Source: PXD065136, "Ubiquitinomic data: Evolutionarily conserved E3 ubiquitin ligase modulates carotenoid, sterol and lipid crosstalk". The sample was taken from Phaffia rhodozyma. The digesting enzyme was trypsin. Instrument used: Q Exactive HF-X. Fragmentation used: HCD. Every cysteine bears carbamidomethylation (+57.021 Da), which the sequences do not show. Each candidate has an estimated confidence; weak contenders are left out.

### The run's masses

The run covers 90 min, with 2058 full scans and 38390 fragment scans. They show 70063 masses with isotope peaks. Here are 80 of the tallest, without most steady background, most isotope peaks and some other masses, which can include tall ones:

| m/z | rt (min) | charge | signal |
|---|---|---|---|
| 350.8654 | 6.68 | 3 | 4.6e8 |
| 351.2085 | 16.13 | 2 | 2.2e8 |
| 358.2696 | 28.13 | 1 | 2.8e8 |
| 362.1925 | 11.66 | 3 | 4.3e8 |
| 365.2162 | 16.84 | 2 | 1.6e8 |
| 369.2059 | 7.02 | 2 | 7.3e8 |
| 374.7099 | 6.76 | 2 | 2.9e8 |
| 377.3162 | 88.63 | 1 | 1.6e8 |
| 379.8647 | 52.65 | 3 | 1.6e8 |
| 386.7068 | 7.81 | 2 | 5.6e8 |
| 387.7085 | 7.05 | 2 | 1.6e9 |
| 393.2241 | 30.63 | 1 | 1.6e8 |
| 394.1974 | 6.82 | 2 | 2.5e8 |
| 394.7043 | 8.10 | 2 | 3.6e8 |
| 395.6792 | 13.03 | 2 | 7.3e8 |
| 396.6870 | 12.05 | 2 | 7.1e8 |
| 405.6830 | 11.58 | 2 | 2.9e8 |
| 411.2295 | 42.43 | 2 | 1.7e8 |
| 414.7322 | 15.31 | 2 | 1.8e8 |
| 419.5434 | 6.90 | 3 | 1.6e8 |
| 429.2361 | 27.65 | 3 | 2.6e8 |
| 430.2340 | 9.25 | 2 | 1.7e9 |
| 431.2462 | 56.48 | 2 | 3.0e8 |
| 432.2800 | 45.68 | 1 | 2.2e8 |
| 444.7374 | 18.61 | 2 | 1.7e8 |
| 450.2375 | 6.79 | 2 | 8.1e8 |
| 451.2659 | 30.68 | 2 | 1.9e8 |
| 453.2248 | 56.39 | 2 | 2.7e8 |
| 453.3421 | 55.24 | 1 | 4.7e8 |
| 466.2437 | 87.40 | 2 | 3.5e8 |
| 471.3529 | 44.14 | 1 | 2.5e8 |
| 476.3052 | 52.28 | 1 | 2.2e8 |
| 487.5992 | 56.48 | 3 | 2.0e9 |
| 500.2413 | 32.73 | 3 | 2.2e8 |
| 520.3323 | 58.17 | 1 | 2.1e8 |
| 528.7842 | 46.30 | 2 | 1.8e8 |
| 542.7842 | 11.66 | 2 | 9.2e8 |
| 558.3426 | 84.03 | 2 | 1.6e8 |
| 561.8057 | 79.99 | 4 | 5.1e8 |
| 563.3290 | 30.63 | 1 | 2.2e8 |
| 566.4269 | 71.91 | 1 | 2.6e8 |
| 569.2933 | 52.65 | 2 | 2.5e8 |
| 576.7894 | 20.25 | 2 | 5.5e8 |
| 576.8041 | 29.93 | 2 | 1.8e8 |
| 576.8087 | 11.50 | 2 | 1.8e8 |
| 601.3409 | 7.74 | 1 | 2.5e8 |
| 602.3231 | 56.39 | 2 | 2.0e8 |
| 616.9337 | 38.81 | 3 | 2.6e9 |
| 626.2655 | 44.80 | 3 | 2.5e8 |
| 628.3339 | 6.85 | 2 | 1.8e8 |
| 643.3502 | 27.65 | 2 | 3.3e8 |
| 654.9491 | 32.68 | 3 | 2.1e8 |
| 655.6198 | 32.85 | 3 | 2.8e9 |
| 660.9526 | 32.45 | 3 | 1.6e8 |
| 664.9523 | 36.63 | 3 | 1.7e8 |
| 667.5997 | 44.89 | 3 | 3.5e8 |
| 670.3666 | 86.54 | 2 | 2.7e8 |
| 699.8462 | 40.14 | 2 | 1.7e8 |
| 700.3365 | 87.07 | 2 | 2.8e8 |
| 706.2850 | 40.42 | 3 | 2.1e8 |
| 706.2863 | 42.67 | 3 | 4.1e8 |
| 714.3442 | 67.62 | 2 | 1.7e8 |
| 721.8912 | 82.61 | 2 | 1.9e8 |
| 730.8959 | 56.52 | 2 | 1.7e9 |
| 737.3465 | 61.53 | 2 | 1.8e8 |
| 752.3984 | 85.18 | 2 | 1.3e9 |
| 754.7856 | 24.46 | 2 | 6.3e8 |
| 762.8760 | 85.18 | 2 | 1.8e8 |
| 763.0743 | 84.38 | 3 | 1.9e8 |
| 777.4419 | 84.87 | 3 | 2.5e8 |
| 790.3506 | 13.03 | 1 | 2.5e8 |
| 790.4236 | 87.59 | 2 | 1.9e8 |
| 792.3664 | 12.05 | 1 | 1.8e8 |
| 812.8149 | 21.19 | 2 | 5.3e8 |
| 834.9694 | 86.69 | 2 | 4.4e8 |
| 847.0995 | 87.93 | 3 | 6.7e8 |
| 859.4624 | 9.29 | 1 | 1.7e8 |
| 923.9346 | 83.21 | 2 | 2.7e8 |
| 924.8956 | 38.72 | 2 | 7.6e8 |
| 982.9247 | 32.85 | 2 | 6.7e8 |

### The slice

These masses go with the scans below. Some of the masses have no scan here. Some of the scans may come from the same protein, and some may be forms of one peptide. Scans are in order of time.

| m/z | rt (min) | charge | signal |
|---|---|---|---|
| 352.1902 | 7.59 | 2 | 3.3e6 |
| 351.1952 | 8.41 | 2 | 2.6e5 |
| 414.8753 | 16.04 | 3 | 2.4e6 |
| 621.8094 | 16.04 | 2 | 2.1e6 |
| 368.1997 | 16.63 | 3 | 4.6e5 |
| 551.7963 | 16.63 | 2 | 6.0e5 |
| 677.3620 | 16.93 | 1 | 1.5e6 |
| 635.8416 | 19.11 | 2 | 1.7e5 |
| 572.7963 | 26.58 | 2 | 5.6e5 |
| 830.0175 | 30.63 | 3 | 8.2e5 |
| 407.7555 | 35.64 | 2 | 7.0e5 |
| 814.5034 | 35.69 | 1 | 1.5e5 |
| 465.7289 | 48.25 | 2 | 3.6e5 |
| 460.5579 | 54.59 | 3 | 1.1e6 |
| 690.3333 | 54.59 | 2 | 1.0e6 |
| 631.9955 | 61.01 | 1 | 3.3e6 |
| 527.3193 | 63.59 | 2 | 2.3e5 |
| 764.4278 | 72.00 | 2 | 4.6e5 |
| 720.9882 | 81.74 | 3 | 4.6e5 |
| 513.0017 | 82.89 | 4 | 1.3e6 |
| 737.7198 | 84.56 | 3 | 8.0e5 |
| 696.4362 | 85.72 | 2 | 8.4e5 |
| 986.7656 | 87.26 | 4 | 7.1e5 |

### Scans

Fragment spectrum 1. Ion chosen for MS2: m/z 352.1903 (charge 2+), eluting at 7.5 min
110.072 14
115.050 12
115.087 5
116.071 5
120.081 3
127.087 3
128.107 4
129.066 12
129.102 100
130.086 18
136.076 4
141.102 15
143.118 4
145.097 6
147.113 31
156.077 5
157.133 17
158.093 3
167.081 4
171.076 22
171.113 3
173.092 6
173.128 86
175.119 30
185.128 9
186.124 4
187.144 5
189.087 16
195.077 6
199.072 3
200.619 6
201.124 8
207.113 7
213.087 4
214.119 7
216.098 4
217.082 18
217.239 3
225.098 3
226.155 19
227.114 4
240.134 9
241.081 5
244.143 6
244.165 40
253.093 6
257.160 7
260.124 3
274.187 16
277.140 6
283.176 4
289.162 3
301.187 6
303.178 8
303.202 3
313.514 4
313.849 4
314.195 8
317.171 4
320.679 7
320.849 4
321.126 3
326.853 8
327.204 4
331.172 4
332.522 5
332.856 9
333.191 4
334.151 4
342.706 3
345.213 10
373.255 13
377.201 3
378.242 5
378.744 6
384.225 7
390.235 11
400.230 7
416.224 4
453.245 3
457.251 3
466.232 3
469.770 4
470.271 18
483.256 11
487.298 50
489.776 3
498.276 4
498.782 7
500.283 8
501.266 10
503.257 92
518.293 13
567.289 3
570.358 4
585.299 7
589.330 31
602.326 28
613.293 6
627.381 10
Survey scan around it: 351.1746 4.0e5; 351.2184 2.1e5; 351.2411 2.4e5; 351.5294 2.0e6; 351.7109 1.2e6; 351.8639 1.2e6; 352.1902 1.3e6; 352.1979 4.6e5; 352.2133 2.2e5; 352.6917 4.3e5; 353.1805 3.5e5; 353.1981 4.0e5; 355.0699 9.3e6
Annotation: no assignments
Top hit: no reliable match

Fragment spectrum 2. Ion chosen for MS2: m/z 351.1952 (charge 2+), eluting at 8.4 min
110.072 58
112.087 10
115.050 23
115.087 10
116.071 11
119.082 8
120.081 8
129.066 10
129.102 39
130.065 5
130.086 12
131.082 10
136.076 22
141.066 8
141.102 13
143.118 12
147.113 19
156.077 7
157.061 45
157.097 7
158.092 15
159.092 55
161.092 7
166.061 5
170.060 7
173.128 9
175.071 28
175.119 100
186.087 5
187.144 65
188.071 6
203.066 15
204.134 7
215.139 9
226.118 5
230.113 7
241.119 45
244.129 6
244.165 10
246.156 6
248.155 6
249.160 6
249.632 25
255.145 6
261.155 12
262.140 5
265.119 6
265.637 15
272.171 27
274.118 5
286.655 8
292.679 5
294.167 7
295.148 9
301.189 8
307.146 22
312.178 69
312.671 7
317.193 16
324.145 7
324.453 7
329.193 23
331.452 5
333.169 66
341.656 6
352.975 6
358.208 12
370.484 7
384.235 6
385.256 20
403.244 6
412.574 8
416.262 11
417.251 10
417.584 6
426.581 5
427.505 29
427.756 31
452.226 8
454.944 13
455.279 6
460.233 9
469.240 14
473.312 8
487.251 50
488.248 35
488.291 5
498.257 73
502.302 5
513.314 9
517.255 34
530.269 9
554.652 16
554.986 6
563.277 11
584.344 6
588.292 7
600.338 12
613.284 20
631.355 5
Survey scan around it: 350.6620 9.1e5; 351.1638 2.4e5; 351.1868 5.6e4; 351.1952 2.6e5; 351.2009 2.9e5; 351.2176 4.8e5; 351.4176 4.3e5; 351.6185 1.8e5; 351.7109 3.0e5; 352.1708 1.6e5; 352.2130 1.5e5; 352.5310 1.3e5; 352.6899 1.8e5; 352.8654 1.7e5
Annotation: 129.102 [y1-H2O] | 130.086 [y1-NH3] | 147.113 [y1] | 187.144 [a2] | 215.139 [b2] | 244.129 [y5++] | 244.165 [y2] | 301.189 [y3] | 358.208 [y4] | 469.240 [y5-H2O] | 487.251 [y5] | 600.338 [y6]
Top hit: TIEGGPK
Certainty: 90%
Protein: Pentatricopeptide repeat (A0A0F7SPS2, Phaffia rhodozyma)

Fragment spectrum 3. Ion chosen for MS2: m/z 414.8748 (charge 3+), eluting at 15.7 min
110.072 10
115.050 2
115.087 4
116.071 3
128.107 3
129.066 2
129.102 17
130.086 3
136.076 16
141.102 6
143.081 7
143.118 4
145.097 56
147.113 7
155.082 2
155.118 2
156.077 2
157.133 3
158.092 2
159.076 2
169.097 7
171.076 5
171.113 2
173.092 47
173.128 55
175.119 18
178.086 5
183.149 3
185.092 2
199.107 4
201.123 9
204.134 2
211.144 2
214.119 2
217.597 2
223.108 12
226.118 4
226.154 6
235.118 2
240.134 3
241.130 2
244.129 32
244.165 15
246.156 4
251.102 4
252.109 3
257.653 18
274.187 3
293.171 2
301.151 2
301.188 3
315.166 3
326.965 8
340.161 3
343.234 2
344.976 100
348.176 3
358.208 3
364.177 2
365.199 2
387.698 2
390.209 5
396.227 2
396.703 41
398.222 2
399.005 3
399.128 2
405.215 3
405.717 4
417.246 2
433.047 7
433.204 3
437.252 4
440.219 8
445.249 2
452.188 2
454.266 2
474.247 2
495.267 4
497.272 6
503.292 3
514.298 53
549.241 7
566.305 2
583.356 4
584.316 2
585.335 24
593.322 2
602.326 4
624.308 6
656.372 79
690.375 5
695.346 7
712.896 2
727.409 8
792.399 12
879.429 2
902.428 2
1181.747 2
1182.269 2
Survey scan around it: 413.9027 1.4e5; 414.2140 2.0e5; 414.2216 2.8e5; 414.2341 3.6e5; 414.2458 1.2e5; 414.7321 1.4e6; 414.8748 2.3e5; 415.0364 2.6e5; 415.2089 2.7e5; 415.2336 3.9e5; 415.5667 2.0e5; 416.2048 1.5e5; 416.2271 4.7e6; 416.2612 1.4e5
Annotation: 110.072 [immonium H] | 129.102 [y1-H2O] | 130.086 [y1-NH3] | 136.076 [immonium Y] | 147.113 [y1] | 173.128 [a2] | 201.123 [b2] | 226.154 [y2-H2O] | 244.165 [y2] | 348.176 [y6++] | 358.208 [y3] | 387.698 [y7-H2O++] | 396.703 [y7++] | 433.204 [b4-H2O] | 440.219 [y8++] | 452.188 [internal-AEHN] | 495.267 [y4] | 549.241 [internal-PAEHN] | 624.308 [y5] | 695.346 [y6] | 792.399 [y7] | 879.429 [y8]
Top hit: TVYSPAEHNPK
Certainty: 99%
Protein: RmlC-like jelly roll fold (A0A0F7SHK0, Phaffia rhodozyma)

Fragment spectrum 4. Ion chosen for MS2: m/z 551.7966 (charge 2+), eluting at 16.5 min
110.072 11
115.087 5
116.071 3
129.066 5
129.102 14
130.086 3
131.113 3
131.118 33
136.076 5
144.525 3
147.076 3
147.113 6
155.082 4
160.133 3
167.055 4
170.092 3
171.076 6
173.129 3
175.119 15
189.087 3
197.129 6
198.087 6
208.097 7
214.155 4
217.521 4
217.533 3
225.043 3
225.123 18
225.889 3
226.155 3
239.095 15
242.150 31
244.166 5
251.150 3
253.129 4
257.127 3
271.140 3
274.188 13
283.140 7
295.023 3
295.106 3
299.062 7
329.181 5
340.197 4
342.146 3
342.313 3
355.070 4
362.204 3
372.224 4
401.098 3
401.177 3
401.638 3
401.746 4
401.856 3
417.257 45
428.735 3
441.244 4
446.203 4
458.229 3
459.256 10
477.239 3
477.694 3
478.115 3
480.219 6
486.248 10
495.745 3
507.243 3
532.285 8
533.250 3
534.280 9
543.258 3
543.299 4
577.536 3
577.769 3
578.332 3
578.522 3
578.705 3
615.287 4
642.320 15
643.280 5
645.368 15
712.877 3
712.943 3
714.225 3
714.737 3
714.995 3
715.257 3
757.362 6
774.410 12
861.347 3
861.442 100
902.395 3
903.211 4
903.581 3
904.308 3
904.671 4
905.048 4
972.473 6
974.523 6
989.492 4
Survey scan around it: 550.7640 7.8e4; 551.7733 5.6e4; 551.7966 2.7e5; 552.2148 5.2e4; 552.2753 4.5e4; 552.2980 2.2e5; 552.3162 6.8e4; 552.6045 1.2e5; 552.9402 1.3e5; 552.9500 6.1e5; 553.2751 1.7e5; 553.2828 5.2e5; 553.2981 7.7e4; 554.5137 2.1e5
Annotation: 175.119 [y1] | 214.155 [a2] | 225.123 [b2-NH3] | 242.150 [b2] | 329.181 [b3] | 417.257 [y2] | 458.229 [b4] | 486.248 [y7-H2O++] | 532.285 [y3] | 645.368 [y4] | 774.410 [y5] | 861.442 [y6] | 972.473 [y7-NH3] | 989.492 [y7]
Top hit: LQSELDK[+114.0429]R
Certainty: 99%
Protein: Vacuolar assembly/sorting protein VPS9 (A0A0F7SLH5, Phaffia rhodozyma)

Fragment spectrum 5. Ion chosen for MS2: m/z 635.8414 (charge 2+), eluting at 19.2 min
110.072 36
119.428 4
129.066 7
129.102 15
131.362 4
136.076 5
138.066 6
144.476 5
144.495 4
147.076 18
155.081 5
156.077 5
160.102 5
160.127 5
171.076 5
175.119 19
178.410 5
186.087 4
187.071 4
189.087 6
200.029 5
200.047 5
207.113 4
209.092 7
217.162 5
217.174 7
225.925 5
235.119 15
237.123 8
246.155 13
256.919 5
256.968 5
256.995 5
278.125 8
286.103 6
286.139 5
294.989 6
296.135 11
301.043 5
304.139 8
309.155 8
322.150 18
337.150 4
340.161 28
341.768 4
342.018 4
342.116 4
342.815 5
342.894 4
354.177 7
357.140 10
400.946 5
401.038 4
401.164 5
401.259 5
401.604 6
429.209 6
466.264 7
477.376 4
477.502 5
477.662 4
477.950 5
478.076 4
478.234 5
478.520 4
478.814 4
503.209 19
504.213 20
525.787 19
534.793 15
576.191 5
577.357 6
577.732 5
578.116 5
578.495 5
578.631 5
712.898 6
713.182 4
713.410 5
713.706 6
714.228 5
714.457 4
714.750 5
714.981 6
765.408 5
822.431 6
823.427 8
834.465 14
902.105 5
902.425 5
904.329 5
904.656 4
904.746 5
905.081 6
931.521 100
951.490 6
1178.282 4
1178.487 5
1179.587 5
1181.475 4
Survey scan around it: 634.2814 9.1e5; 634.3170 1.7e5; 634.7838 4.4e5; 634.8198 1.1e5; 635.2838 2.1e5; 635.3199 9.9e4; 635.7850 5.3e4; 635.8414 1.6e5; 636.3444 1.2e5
Annotation: no assignments
Top hit: unassigned

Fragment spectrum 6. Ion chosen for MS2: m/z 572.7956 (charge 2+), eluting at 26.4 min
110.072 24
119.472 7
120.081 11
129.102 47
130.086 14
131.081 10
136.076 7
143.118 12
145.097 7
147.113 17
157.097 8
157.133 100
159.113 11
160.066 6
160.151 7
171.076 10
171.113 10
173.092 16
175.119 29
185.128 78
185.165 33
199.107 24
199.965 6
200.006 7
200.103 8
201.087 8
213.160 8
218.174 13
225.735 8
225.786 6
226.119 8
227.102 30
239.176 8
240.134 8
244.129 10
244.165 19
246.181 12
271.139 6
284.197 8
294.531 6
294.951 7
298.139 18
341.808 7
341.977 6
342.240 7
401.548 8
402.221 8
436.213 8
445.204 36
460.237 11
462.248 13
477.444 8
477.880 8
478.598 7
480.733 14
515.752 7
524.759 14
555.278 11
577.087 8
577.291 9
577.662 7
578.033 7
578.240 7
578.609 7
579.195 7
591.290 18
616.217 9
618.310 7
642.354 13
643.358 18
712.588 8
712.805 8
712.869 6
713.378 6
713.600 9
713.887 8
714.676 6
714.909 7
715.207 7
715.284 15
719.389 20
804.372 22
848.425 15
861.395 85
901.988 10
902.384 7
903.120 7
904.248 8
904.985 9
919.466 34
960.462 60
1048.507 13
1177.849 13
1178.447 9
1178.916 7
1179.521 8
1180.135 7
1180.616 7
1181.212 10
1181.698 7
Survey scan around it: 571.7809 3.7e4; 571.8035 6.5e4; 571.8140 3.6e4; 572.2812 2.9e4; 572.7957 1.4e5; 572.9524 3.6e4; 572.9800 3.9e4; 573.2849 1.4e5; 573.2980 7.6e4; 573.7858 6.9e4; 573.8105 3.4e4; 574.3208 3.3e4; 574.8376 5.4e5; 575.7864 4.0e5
Annotation: 129.102 [y1-H2O] | 130.086 [y1-NH3] | 147.113 [y1] | 157.133 [a2] | 185.128 [b2] | 246.181 [y2] | 284.197 [b3] | 480.733 [y9++] | 618.310 [y5] | 804.372 [y7] | 861.395 [y8] | 960.462 [y9]
Top hit: AIVGGEEQDVK
Certainty: 99%
Protein: RmlC-like jelly roll fold (A0A0F7SHK0, Phaffia rhodozyma)

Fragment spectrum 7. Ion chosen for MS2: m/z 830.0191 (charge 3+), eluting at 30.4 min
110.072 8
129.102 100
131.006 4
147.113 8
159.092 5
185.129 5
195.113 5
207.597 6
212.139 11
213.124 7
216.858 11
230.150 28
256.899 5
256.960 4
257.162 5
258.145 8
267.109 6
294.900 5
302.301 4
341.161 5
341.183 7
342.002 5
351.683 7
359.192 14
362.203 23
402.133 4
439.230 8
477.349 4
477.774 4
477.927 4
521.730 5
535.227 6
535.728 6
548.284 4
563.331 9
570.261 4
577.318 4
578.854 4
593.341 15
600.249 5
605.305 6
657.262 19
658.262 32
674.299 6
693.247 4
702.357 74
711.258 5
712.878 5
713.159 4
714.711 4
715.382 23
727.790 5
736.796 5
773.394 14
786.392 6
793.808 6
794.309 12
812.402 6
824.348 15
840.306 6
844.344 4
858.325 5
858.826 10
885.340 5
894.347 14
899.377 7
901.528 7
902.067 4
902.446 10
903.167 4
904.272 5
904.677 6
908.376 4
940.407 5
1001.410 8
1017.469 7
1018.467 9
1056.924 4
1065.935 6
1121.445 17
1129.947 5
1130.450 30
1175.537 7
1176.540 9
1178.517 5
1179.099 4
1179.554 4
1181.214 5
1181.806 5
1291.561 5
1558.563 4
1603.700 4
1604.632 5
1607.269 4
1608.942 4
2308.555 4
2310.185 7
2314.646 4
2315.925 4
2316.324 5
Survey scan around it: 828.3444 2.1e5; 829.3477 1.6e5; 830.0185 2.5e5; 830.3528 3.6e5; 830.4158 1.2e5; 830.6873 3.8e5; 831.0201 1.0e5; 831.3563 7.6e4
Annotation: 110.072 [immonium H] | 129.102 [y1-H2O] | 147.113 [y1] | 159.092 [immonium W] | 212.139 [b2-H2O] | 213.124 [b2-NH3] | 230.150 [b2] | 257.162 [y2-H2O] | 258.145 [y2-NH3] | 341.161 [internal-PGW] | 341.183 [b3-H2O] | 351.683 [y6++] | 359.192 [b3] | 362.203 [y3] | 535.227 [b9++] | 535.728 [b9++ isotope] | 548.284 [y4] | 605.305 [y5] | 657.262 [b11++] | 674.299 [b6] | 702.357 [y6] | 727.790 [b13-NH3++] | 773.394 [y7] | 793.808 [b14++] | 824.348 [p-NH3+++] | 858.325 [b15++] | 885.340 [b16-NH3++] | 902.446 [y8] | 940.407 [b8] | 1017.469 [y9] | 1018.467 [y9 isotope] | 1056.924 [y19-NH3++] | 1121.445 [y20-NH3++] | 1129.947 [y20++] | 1175.537 [y11] | 1176.540 [y11 isotope]
Top hit: TKEEADEHEEDGTDEAPGWSQK
Certainty: 99%
Protein: RmlC-like jelly roll fold (A0A0F7SHK0, Phaffia rhodozyma)

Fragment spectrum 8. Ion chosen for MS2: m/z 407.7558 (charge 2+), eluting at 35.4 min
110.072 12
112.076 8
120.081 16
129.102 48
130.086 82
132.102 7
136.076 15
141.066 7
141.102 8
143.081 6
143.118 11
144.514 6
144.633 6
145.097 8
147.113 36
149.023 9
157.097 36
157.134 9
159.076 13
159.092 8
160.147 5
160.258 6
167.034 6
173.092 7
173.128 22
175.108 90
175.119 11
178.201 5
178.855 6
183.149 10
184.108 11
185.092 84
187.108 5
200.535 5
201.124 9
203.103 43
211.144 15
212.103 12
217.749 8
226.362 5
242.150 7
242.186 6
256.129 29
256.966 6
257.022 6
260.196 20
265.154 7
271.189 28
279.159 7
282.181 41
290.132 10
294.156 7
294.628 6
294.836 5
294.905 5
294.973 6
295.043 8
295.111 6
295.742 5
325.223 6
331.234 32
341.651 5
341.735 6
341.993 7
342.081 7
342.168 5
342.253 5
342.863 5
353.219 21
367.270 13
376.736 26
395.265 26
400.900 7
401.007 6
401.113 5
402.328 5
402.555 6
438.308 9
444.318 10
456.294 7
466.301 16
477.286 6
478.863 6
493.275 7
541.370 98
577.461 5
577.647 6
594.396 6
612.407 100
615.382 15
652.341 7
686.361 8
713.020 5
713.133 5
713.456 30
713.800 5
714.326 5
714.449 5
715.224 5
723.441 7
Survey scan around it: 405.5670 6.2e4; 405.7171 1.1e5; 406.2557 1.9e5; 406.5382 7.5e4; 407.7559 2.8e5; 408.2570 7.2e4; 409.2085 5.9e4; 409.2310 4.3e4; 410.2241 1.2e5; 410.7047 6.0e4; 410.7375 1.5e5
Annotation: 129.102 [y1-H2O] | 130.086 [y1-NH3] | 145.097 [internal-TA-CO] | 147.113 [y1] | 173.092 [internal-TA] | 175.108 [a2] | 183.149 [internal-PL-CO] | 185.092 [b2-H2O] | 203.103 [b2] | 211.144 [internal-PL] | 242.186 [y2-H2O] | 256.129 [b3-H2O] | 260.196 [y2] | 271.189 [y5++] | 282.181 [internal-APL] | 331.234 [y3] | 353.219 [internal-APLA] | 395.265 [internal-PLAL] | 444.318 [y4] | 541.370 [y5] | 612.407 [y6] | 713.456 [y7]
Top hit: TTAPLALK
Certainty: 99%
Protein: Pentatricopeptide repeat (A0A0F7SPS2, Phaffia rhodozyma)

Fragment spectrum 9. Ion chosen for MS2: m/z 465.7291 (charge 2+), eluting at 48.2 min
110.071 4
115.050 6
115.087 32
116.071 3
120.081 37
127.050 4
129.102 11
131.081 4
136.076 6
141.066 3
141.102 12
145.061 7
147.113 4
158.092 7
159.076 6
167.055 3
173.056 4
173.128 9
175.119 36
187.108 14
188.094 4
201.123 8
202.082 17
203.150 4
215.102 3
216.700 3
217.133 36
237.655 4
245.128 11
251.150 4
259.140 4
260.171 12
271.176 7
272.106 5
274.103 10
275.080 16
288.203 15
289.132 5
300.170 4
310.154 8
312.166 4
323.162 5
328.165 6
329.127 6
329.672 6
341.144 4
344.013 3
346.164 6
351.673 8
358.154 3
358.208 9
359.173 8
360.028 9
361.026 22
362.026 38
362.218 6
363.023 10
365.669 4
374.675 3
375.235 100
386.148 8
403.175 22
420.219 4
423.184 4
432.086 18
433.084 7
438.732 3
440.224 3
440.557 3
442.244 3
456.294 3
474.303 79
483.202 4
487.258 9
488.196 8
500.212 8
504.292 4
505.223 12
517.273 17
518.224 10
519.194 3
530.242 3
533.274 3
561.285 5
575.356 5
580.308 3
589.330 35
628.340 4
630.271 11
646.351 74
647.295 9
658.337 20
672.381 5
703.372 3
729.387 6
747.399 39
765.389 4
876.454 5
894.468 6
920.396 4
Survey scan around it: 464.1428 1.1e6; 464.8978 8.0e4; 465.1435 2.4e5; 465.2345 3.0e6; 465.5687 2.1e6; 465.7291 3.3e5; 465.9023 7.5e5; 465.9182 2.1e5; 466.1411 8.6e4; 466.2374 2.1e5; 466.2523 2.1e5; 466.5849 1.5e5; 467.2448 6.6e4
Annotation: 127.050 [b2-H2O] | 129.102 [y1-H2O] | 145.061 [b2] | 147.113 [y1] | 202.082 [b3] | 329.672 [y5++] | 561.285 [y4] | 658.337 [y5]
Top hit: SGGAPPWMK
Certainty: 90%
Protein: Pentatricopeptide repeat (A0A0F7SPS2, Phaffia rhodozyma)

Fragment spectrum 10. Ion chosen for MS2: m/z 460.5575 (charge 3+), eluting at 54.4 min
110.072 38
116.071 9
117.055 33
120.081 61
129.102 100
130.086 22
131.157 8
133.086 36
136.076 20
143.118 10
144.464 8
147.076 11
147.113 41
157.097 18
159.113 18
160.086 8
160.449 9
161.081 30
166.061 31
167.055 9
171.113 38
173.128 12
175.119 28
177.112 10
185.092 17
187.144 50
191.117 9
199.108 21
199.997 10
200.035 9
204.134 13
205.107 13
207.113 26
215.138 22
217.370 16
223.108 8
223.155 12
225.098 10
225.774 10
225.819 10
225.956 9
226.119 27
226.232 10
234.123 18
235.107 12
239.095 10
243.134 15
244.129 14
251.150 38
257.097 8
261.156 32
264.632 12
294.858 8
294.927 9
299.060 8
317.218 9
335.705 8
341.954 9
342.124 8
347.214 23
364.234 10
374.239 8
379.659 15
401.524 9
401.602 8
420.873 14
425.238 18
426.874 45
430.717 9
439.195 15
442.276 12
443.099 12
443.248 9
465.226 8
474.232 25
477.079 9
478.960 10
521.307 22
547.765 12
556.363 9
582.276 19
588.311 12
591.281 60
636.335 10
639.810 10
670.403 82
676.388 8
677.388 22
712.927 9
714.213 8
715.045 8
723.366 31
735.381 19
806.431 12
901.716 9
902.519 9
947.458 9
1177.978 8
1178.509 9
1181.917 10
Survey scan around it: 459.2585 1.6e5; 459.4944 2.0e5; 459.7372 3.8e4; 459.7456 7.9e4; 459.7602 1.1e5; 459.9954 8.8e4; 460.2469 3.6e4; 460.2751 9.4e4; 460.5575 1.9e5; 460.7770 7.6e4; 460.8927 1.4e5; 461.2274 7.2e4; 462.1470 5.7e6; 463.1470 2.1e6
Annotation: 110.072 [immonium H] | 120.081 [immonium F] | 129.102 [y1-H2O] | 130.086 [y1-NH3] | 147.113 [y1] | 171.113 [a2] | 199.108 [b2] | 244.129 [y2-NH3] | 261.156 [y2] | 374.239 [y3] | 426.874 [y11+++] | 430.717 [y7++] | 465.226 [y8-H2O++] | 474.232 [y8++] | 521.307 [y4] | 547.765 [y9++] | 582.276 [y10-H2O++] | 591.281 [y10++] | 636.335 [y5] | 639.810 [y11++] | 723.366 [y6] | 947.458 [y8]
Top hit: TPSFSHSDFLNK
Certainty: 99%
Protein: Pentatricopeptide repeat (A0A0F7SPS2, Phaffia rhodozyma)

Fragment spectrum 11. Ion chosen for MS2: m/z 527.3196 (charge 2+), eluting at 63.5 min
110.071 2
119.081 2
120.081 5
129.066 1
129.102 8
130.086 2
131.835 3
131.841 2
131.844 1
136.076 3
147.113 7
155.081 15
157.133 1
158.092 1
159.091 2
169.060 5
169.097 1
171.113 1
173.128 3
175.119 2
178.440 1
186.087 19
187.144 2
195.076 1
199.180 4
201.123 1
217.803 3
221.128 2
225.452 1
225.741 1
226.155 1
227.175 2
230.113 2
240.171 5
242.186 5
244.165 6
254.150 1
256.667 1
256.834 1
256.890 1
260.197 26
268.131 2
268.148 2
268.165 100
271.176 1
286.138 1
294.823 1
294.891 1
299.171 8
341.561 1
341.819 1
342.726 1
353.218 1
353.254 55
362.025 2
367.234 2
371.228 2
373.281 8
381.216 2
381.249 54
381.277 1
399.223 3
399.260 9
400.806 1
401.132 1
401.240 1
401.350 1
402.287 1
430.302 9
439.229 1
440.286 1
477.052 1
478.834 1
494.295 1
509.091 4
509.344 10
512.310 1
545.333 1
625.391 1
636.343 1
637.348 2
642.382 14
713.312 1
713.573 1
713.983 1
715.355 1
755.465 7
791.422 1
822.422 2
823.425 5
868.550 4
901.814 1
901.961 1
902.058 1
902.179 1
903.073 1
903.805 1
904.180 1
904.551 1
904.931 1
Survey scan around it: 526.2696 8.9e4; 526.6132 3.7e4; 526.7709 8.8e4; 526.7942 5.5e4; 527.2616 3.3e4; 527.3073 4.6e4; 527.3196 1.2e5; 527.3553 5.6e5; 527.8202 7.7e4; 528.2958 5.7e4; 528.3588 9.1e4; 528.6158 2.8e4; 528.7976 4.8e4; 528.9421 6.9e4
Annotation: 129.102 [y1-H2O] | 130.086 [y1-NH3] | 147.113 [y1] | 158.092 [a2] | 169.060 [b2-NH3] | 186.087 [b2] | 226.155 [y2-H2O] | 244.165 [y2] | 271.176 [a3] | 299.171 [b3] | 545.333 [y5] | 642.382 [y6] | 755.465 [y7] | 868.550 [y8]
Top hit: GQILPTSLPK
Certainty: 90%
Protein: Pentatricopeptide repeat (A0A0F7SPS2, Phaffia rhodozyma)

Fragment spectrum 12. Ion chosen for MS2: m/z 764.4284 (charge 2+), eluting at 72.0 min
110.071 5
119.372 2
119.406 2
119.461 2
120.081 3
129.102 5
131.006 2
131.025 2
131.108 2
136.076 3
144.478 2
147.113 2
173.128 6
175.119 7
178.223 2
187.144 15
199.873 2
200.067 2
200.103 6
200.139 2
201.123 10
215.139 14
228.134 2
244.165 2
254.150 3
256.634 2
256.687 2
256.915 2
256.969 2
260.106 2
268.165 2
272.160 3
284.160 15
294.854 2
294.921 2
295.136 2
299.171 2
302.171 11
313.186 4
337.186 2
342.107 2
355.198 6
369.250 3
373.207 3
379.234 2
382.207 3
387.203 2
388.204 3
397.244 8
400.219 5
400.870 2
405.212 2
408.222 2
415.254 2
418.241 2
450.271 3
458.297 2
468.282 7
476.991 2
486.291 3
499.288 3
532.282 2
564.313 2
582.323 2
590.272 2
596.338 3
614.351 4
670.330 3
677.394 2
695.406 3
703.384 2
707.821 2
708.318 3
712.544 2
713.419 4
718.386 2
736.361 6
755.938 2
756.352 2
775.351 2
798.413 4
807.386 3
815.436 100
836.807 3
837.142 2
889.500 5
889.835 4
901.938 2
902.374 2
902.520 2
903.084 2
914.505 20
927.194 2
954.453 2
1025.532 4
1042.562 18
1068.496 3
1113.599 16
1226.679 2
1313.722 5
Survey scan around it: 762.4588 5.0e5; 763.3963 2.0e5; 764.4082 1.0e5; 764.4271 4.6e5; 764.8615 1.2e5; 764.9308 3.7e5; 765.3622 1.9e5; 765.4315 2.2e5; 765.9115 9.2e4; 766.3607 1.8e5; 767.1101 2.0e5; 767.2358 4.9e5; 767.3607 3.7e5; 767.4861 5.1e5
Annotation: 173.128 [internal-LS-CO] | 175.119 [y1] | 187.144 [a2] | 200.103 [internal-AQ] | 200.139 [internal-QV-CO] | 201.123 [internal-LS] | 215.139 [b2] | 228.134 [internal-QV] | 254.150 [internal-SLA-H2O] | 272.160 [internal-SLA] | 284.160 [b3-H2O] | 299.171 [internal-AQV] | 302.171 [b3] | 313.186 [internal-LAQ] | 397.244 [b4-H2O] | 400.219 [internal-SLAQ] | 408.222 [y8++] | 415.254 [b4] | 418.241 [y4] | 458.297 [a5] | 468.282 [b5-H2O] | 486.291 [b5] | 532.282 [y5] | 596.338 [b6-H2O] | 614.351 [b6] | 695.406 [b7-H2O] | 713.419 [b7] | 718.386 [y7] | 798.413 [y8-NH3] | 815.436 [y8] | 914.505 [y9] | 1025.532 [y10-NH3] | 1042.562 [y10] | 1113.599 [y11] | 1226.679 [y12] | 1313.722 [y13]
Top hit: TLSLAQVPSVNTAAR
Certainty: 99%
Protein: DUF4048 domain-containing protein (A0A0F7SJ40, Phaffia rhodozyma)

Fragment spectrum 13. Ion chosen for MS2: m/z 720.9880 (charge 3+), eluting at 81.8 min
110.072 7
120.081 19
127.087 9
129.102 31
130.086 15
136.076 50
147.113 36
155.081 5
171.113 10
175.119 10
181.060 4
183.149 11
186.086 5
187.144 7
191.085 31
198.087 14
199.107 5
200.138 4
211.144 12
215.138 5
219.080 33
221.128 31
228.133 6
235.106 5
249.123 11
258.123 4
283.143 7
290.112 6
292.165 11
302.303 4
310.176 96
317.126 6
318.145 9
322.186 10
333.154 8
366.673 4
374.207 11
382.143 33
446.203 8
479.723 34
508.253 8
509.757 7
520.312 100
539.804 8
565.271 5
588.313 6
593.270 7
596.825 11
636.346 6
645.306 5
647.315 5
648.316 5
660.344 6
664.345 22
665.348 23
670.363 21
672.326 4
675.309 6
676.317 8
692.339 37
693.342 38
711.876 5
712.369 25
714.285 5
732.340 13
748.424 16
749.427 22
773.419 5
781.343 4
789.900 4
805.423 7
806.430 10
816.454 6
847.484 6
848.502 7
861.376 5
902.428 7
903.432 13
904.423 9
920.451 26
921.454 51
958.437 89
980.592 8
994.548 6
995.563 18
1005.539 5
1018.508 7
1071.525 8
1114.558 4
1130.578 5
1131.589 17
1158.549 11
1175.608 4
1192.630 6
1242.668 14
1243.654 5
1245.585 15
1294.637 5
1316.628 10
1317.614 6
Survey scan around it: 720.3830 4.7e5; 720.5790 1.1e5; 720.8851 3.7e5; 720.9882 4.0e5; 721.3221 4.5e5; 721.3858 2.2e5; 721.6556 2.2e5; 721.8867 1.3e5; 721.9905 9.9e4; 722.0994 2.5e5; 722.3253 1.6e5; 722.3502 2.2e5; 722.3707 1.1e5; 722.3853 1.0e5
Annotation: 110.072 [immonium H] | 120.081 [immonium F] | 136.076 [immonium Y] | 155.081 [b2-CH4SO] | 175.119 [y1] | 191.085 [a2] | 219.080 [b2] | 317.126 [internal-ANM] | 318.145 [b3-CH4SO] | 322.186 [y2] | 333.154 [internal-FAN] | 366.673 [y6++] | 382.143 [b3] | 479.723 [y8++] | 508.253 [y4] | 645.306 [y5] | 714.285 [b6] | 732.340 [y6] | 781.343 [y14++] | 861.376 [y7] | 958.437 [y8] | 1071.525 [y9] | 1158.549 [y10] | 1245.585 [y11] | 1316.628 [y12]
Top hit: M[+15.9949]AYFANMASSLPESHGEFR
Certainty: 99%
Protein: RmlC-like jelly roll fold (A0A0F7SHK0, Phaffia rhodozyma)

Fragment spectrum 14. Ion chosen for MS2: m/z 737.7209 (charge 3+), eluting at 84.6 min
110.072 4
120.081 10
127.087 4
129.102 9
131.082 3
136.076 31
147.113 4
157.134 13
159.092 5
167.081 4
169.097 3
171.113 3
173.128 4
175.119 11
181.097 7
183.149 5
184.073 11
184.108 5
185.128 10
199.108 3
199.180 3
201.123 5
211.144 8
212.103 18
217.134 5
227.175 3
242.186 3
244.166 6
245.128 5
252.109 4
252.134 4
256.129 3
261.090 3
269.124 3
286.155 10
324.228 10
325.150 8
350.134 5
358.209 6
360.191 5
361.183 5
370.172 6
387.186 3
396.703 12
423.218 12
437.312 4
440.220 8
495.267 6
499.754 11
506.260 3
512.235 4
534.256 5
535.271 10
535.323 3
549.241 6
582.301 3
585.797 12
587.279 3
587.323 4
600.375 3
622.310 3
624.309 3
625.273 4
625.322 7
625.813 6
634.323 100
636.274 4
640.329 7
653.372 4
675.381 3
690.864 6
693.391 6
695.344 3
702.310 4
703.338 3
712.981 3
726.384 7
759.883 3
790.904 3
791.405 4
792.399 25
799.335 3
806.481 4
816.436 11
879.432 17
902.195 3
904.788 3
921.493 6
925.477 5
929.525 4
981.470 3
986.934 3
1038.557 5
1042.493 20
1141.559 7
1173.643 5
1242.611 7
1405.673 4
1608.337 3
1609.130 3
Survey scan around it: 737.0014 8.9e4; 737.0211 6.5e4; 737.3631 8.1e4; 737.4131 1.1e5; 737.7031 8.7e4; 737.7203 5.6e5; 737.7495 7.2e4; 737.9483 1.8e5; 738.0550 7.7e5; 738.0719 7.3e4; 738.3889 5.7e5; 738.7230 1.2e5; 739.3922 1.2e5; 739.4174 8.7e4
Relative to scan 3, the neutral mass is about 968.54 Da heavier. Shared peaks include that scan's y3, y4, y5, y6, y7, y7++, y8 and y8++.
Annotation: 110.072 [immonium H] | 129.102 [y1-H2O] | 131.082 [a2] | 136.076 [immonium Y] | 147.113 [y1] | 244.166 [y2] | 256.129 [b3] | 269.124 [internal-GPN] | 324.228 [internal-PLI] | 358.209 [y3] | 370.172 [b4] | 396.703 [y7++] | 437.312 [internal-PLIL] | 440.220 [y8++] | 495.267 [y4] | 535.323 [internal-PNPLI] | 549.241 [internal-PAEHN] | 600.375 [internal-PLILY] | 624.309 [y5] | 675.381 [b7-H2O] | 693.391 [b7] | 695.344 [y6] | 703.338 [y12++] | 759.883 [y13++] | 792.399 [y7] | 806.481 [b8] | 879.432 [y8] | 921.493 [y16++] | 1042.493 [y9] | 1141.559 [y10] | 1242.611 [y11] | 1405.673 [y12]
Top hit: TGPNPLILYTVYSPAEHNPK
Certainty: 99%
Protein: RmlC-like jelly roll fold (A0A0F7SHK0, Phaffia rhodozyma)

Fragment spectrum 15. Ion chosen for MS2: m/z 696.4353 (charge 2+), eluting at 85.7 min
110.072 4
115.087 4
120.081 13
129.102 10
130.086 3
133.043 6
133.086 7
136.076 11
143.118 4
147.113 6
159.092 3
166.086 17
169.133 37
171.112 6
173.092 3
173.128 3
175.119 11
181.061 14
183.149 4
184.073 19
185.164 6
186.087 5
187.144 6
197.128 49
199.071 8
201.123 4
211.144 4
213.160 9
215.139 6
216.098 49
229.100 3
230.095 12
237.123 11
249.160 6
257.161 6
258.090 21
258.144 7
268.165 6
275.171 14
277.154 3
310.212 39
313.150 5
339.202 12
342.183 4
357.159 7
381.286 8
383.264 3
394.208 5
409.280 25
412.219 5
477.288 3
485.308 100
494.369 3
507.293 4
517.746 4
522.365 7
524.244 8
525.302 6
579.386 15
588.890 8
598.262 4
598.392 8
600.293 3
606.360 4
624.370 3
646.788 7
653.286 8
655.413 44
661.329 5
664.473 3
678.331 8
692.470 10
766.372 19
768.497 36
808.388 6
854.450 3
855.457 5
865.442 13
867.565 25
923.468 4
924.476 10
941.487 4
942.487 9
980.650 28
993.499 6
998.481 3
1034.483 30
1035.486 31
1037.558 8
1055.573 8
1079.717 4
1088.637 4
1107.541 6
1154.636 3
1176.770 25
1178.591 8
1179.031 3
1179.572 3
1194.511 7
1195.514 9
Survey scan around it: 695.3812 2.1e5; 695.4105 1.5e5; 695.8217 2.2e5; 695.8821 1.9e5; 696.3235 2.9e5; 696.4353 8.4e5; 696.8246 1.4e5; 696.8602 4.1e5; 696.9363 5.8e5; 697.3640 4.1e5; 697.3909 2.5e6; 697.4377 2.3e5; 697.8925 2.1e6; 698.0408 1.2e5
Annotation: 129.102 [y1-H2O] | 130.086 [y1-NH3] | 147.113 [y1] | 199.071 [b2-NH3] | 216.098 [b2] | 257.161 [y2-H2O] | 258.144 [y2-NH3] | 268.165 [internal-GIP] | 275.171 [y2] | 310.212 [internal-PVL] | 313.150 [b3] | 339.202 [internal-PIQ] | 383.264 [internal-LVLG] | 394.208 [b4-H2O] | 409.280 [internal-PVLV] | 412.219 [b4] | 485.308 [y4] | 507.293 [b5-H2O] | 522.365 [internal-PVLVL] | 525.302 [b5] | 579.386 [internal-PVLVLG] | 588.890 [y11++] | 598.392 [y5] | 606.360 [b6-H2O] | 624.370 [b6] | 655.413 [y6] | 768.497 [y7] | 867.565 [y8] | 980.650 [y9] | 1079.717 [y10] | 1176.770 [y11]
Top hit: SQPVLVLGIPIQK
Certainty: 99%
Protein: Pentatricopeptide repeat (A0A0F7SPS2, Phaffia rhodozyma)

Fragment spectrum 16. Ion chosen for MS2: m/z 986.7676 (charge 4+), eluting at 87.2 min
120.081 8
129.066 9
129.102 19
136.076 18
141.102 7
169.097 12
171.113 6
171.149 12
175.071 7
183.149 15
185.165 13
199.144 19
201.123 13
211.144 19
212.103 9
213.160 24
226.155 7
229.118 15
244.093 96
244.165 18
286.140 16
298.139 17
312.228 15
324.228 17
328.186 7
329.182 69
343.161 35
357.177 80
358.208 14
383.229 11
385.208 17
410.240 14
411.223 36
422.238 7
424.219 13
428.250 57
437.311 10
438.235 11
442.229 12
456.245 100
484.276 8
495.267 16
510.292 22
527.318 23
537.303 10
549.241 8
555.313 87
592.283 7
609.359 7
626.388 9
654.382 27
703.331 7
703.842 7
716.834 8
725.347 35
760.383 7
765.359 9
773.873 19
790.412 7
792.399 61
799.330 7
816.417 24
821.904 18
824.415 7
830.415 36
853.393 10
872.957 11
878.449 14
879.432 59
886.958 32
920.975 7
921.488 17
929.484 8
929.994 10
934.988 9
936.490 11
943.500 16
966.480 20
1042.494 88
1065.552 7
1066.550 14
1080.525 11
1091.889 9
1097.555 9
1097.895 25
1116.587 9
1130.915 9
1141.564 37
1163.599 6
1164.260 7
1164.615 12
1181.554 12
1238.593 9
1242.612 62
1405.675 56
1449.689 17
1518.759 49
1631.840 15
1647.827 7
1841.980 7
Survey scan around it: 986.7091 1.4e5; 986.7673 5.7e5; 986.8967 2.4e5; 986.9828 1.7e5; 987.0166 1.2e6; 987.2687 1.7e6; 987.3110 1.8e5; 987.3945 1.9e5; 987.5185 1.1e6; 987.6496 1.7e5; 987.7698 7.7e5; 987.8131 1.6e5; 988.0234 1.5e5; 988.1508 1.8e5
Relative to scan 14, the neutral mass is about 1732.90 Da heavier. Recurring here: scan 14's y4, y7, y8, y9, y10, y11, y12 and y16++.
Annotation: 120.081 [immonium F] | 129.066 [b2] | 129.102 [y1-H2O] | 136.076 [immonium Y] | 141.102 [internal-PA-CO] | 169.097 [internal-PA] | 171.149 [internal-VV-CO] | 183.149 [internal-PL-CO] | 185.165 [internal-LV-CO] | 199.144 [internal-VV] | 201.123 [internal-TV] | 211.144 [internal-PL] | 212.103 [internal-PN] | 213.160 [internal-LV] | 226.155 [y2-H2O] | 229.118 [internal-DL] | 244.093 [b3] | 244.165 [y2] | 286.140 [internal-GDL] | 298.139 [internal-PAE] | 312.228 [internal-LVV] | 324.228 [internal-PLI] | 328.186 [internal-DLV] | 329.182 [a4] | 357.177 [b4] | 358.208 [y3] | 385.208 [internal-GDLV] | 422.238 [internal-PNPL] | 428.250 [a5] | 437.311 [internal-PLIL] | 438.235 [b5-H2O] | 456.245 [b5] | 495.267 [y4] | 527.318 [a6] | 537.303 [b6-H2O] | 549.241 [internal-PAEHN] | 555.313 [b6] | 592.283 [internal-PAGTQH] | 626.388 [a7] | 654.382 [b7] | 792.399 [y7] | 816.417 [y14++] | 879.432 [y8] | 921.488 [y16++] | 1042.494 [y9] | 1097.555 [y30+++] | 1097.895 [y30+++ isotope] | 1141.564 [y10] | 1163.599 [y32+++] | 1242.612 [y11] | 1405.675 [y12] | 1518.759 [y13] | 1631.840 [y14] | 1841.980 [y16]
Top hit: AGDLVVVPAGTQHNFINTGPNPLILYTVYSPAEHNPK
Certainty: 99%
Protein: RmlC-like jelly roll fold (A0A0F7SHK0, Phaffia rhodozyma)

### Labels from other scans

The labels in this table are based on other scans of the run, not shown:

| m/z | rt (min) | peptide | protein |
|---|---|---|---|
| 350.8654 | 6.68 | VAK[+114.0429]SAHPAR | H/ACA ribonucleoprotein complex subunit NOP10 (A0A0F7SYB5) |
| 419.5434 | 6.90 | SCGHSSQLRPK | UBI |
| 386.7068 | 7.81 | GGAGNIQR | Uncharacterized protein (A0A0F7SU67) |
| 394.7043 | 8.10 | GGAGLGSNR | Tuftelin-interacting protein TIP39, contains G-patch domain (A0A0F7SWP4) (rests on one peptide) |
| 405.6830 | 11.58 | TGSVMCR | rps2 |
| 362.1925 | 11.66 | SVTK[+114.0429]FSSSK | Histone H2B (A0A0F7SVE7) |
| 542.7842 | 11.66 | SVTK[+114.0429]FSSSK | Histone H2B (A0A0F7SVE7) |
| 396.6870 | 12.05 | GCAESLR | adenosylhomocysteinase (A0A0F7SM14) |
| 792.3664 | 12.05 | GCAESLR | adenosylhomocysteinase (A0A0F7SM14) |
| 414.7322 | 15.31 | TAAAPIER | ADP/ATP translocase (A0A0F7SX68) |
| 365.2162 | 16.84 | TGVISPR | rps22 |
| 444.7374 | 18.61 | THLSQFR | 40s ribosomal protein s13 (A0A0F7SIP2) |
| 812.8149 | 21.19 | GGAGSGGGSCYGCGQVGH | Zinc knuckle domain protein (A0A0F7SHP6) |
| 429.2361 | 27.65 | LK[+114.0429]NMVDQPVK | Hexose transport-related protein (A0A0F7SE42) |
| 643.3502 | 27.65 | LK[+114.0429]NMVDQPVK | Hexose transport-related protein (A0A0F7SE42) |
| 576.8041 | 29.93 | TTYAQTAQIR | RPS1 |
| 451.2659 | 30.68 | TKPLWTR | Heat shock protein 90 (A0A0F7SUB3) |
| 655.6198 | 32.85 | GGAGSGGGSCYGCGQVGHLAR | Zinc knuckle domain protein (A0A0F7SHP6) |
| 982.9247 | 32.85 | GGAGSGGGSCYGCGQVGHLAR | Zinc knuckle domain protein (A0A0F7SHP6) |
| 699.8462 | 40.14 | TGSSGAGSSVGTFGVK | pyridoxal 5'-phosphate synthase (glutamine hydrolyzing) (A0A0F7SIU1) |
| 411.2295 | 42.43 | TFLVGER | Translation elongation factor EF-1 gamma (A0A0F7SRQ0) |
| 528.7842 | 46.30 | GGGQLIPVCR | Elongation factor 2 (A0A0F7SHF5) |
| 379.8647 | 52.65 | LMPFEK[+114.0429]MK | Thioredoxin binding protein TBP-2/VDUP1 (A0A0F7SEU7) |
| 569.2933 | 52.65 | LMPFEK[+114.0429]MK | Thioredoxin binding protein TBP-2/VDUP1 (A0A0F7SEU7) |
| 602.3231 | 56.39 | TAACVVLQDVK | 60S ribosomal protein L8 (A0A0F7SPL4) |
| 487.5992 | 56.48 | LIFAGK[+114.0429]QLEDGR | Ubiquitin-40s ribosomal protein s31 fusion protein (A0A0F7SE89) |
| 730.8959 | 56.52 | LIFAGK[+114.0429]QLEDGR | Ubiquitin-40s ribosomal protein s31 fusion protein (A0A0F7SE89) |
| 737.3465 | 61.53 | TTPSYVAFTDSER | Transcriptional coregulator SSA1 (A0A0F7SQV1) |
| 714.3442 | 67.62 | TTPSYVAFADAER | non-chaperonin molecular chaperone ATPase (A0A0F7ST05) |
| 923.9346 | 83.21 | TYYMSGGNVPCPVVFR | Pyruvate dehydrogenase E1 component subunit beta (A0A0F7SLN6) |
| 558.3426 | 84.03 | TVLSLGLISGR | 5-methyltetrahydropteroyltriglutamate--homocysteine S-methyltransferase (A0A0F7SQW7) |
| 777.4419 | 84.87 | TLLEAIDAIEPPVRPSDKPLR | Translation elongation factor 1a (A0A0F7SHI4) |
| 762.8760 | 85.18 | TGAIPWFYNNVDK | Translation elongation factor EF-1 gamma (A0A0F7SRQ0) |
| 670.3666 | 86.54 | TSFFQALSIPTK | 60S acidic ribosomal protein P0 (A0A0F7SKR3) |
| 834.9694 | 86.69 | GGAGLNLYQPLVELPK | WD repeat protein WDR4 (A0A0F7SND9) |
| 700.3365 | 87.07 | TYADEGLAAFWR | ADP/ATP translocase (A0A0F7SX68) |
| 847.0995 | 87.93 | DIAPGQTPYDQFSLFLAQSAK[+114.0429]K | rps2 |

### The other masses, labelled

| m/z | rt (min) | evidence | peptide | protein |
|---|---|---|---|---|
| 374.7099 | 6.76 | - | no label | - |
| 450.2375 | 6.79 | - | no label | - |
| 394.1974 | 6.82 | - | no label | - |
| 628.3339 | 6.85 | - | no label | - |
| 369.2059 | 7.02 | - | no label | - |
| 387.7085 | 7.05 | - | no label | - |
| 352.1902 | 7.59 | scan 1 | no label | - |
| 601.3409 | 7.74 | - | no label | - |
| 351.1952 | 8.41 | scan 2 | TIEGGPK | Pentatricopeptide repeat (A0A0F7SPS2) |
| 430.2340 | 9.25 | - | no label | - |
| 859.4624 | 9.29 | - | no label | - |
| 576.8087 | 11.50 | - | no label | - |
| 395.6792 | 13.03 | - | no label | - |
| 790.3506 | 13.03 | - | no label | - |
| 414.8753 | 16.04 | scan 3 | TVYSPAEHNPK | RmlC-like jelly roll fold (A0A0F7SHK0) |
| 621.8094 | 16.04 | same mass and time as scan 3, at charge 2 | TVYSPAEHNPK | RmlC-like jelly roll fold (A0A0F7SHK0) |
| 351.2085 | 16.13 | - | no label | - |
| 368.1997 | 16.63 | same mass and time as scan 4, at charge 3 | LQSELDK[+114.0429]R | Vacuolar assembly/sorting protein VPS9 (A0A0F7SLH5) |
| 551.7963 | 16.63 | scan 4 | LQSELDK[+114.0429]R | Vacuolar assembly/sorting protein VPS9 (A0A0F7SLH5) |
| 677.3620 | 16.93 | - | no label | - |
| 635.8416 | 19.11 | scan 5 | no label | - |
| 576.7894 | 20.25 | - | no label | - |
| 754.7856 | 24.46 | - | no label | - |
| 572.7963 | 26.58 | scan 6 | AIVGGEEQDVK | RmlC-like jelly roll fold (A0A0F7SHK0) |
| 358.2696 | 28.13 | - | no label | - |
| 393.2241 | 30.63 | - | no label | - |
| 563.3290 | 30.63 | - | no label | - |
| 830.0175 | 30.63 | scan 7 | TKEEADEHEEDGTDEAPGWSQK | RmlC-like jelly roll fold (A0A0F7SHK0) |
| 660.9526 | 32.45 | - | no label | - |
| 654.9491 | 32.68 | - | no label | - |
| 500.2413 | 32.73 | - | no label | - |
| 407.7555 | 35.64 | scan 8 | TTAPLALK | Pentatricopeptide repeat (A0A0F7SPS2) |
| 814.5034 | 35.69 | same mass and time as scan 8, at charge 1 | TTAPLALK | Pentatricopeptide repeat (A0A0F7SPS2) |
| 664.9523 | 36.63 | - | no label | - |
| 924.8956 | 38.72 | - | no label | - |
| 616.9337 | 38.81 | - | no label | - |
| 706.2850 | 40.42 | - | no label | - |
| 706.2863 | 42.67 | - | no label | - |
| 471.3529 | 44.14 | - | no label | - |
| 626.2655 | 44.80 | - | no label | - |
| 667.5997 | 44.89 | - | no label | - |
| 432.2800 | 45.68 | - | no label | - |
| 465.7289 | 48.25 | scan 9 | SGGAPPWMK | Pentatricopeptide repeat (A0A0F7SPS2) |
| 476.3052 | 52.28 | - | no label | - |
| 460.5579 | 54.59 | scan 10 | TPSFSHSDFLNK | Pentatricopeptide repeat (A0A0F7SPS2) |
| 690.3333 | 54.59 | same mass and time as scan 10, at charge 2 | TPSFSHSDFLNK | Pentatricopeptide repeat (A0A0F7SPS2) |
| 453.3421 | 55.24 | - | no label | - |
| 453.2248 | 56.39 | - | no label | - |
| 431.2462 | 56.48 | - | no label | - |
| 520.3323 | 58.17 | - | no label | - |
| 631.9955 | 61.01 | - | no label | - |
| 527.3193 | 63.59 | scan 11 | GQILPTSLPK | Pentatricopeptide repeat (A0A0F7SPS2) |
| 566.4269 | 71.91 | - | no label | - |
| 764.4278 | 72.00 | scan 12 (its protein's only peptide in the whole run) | TLSLAQVPSVNTAAR | DUF4048 domain-containing protein (A0A0F7SJ40) (rests on one peptide) |
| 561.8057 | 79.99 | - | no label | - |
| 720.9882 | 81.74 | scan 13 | M[+15.9949]AYFANMASSLPESHGEFR | RmlC-like jelly roll fold (A0A0F7SHK0) |
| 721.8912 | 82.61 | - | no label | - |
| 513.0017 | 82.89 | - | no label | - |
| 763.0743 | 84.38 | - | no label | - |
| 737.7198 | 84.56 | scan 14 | TGPNPLILYTVYSPAEHNPK | RmlC-like jelly roll fold (A0A0F7SHK0) |
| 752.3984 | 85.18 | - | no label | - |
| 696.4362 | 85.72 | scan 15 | SQPVLVLGIPIQK | Pentatricopeptide repeat (A0A0F7SPS2) |
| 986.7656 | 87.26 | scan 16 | AGDLVVVPAGTQHNFINTGPNPLILYTVYSPAEHNPK | RmlC-like jelly roll fold (A0A0F7SHK0) |
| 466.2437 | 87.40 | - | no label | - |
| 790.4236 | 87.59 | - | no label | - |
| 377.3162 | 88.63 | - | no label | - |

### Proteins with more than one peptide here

- Scans 2, 8, 9, 10, 11 and 15: 6 peptides of Pentatricopeptide repeat (A0A0F7SPS2, Phaffia rhodozyma). These scans cover residues 96-103, 173-181, 184-190, 705-716 and 790-812 of its 863 residues.
- Scans 3, 6, 7, 13, 14 and 16: 6 peptides of RmlC-like jelly roll fold (A0A0F7SHK0, Phaffia rhodozyma). These scans cover residues 57-75, 117-164 and 169-190 of its 201 residues.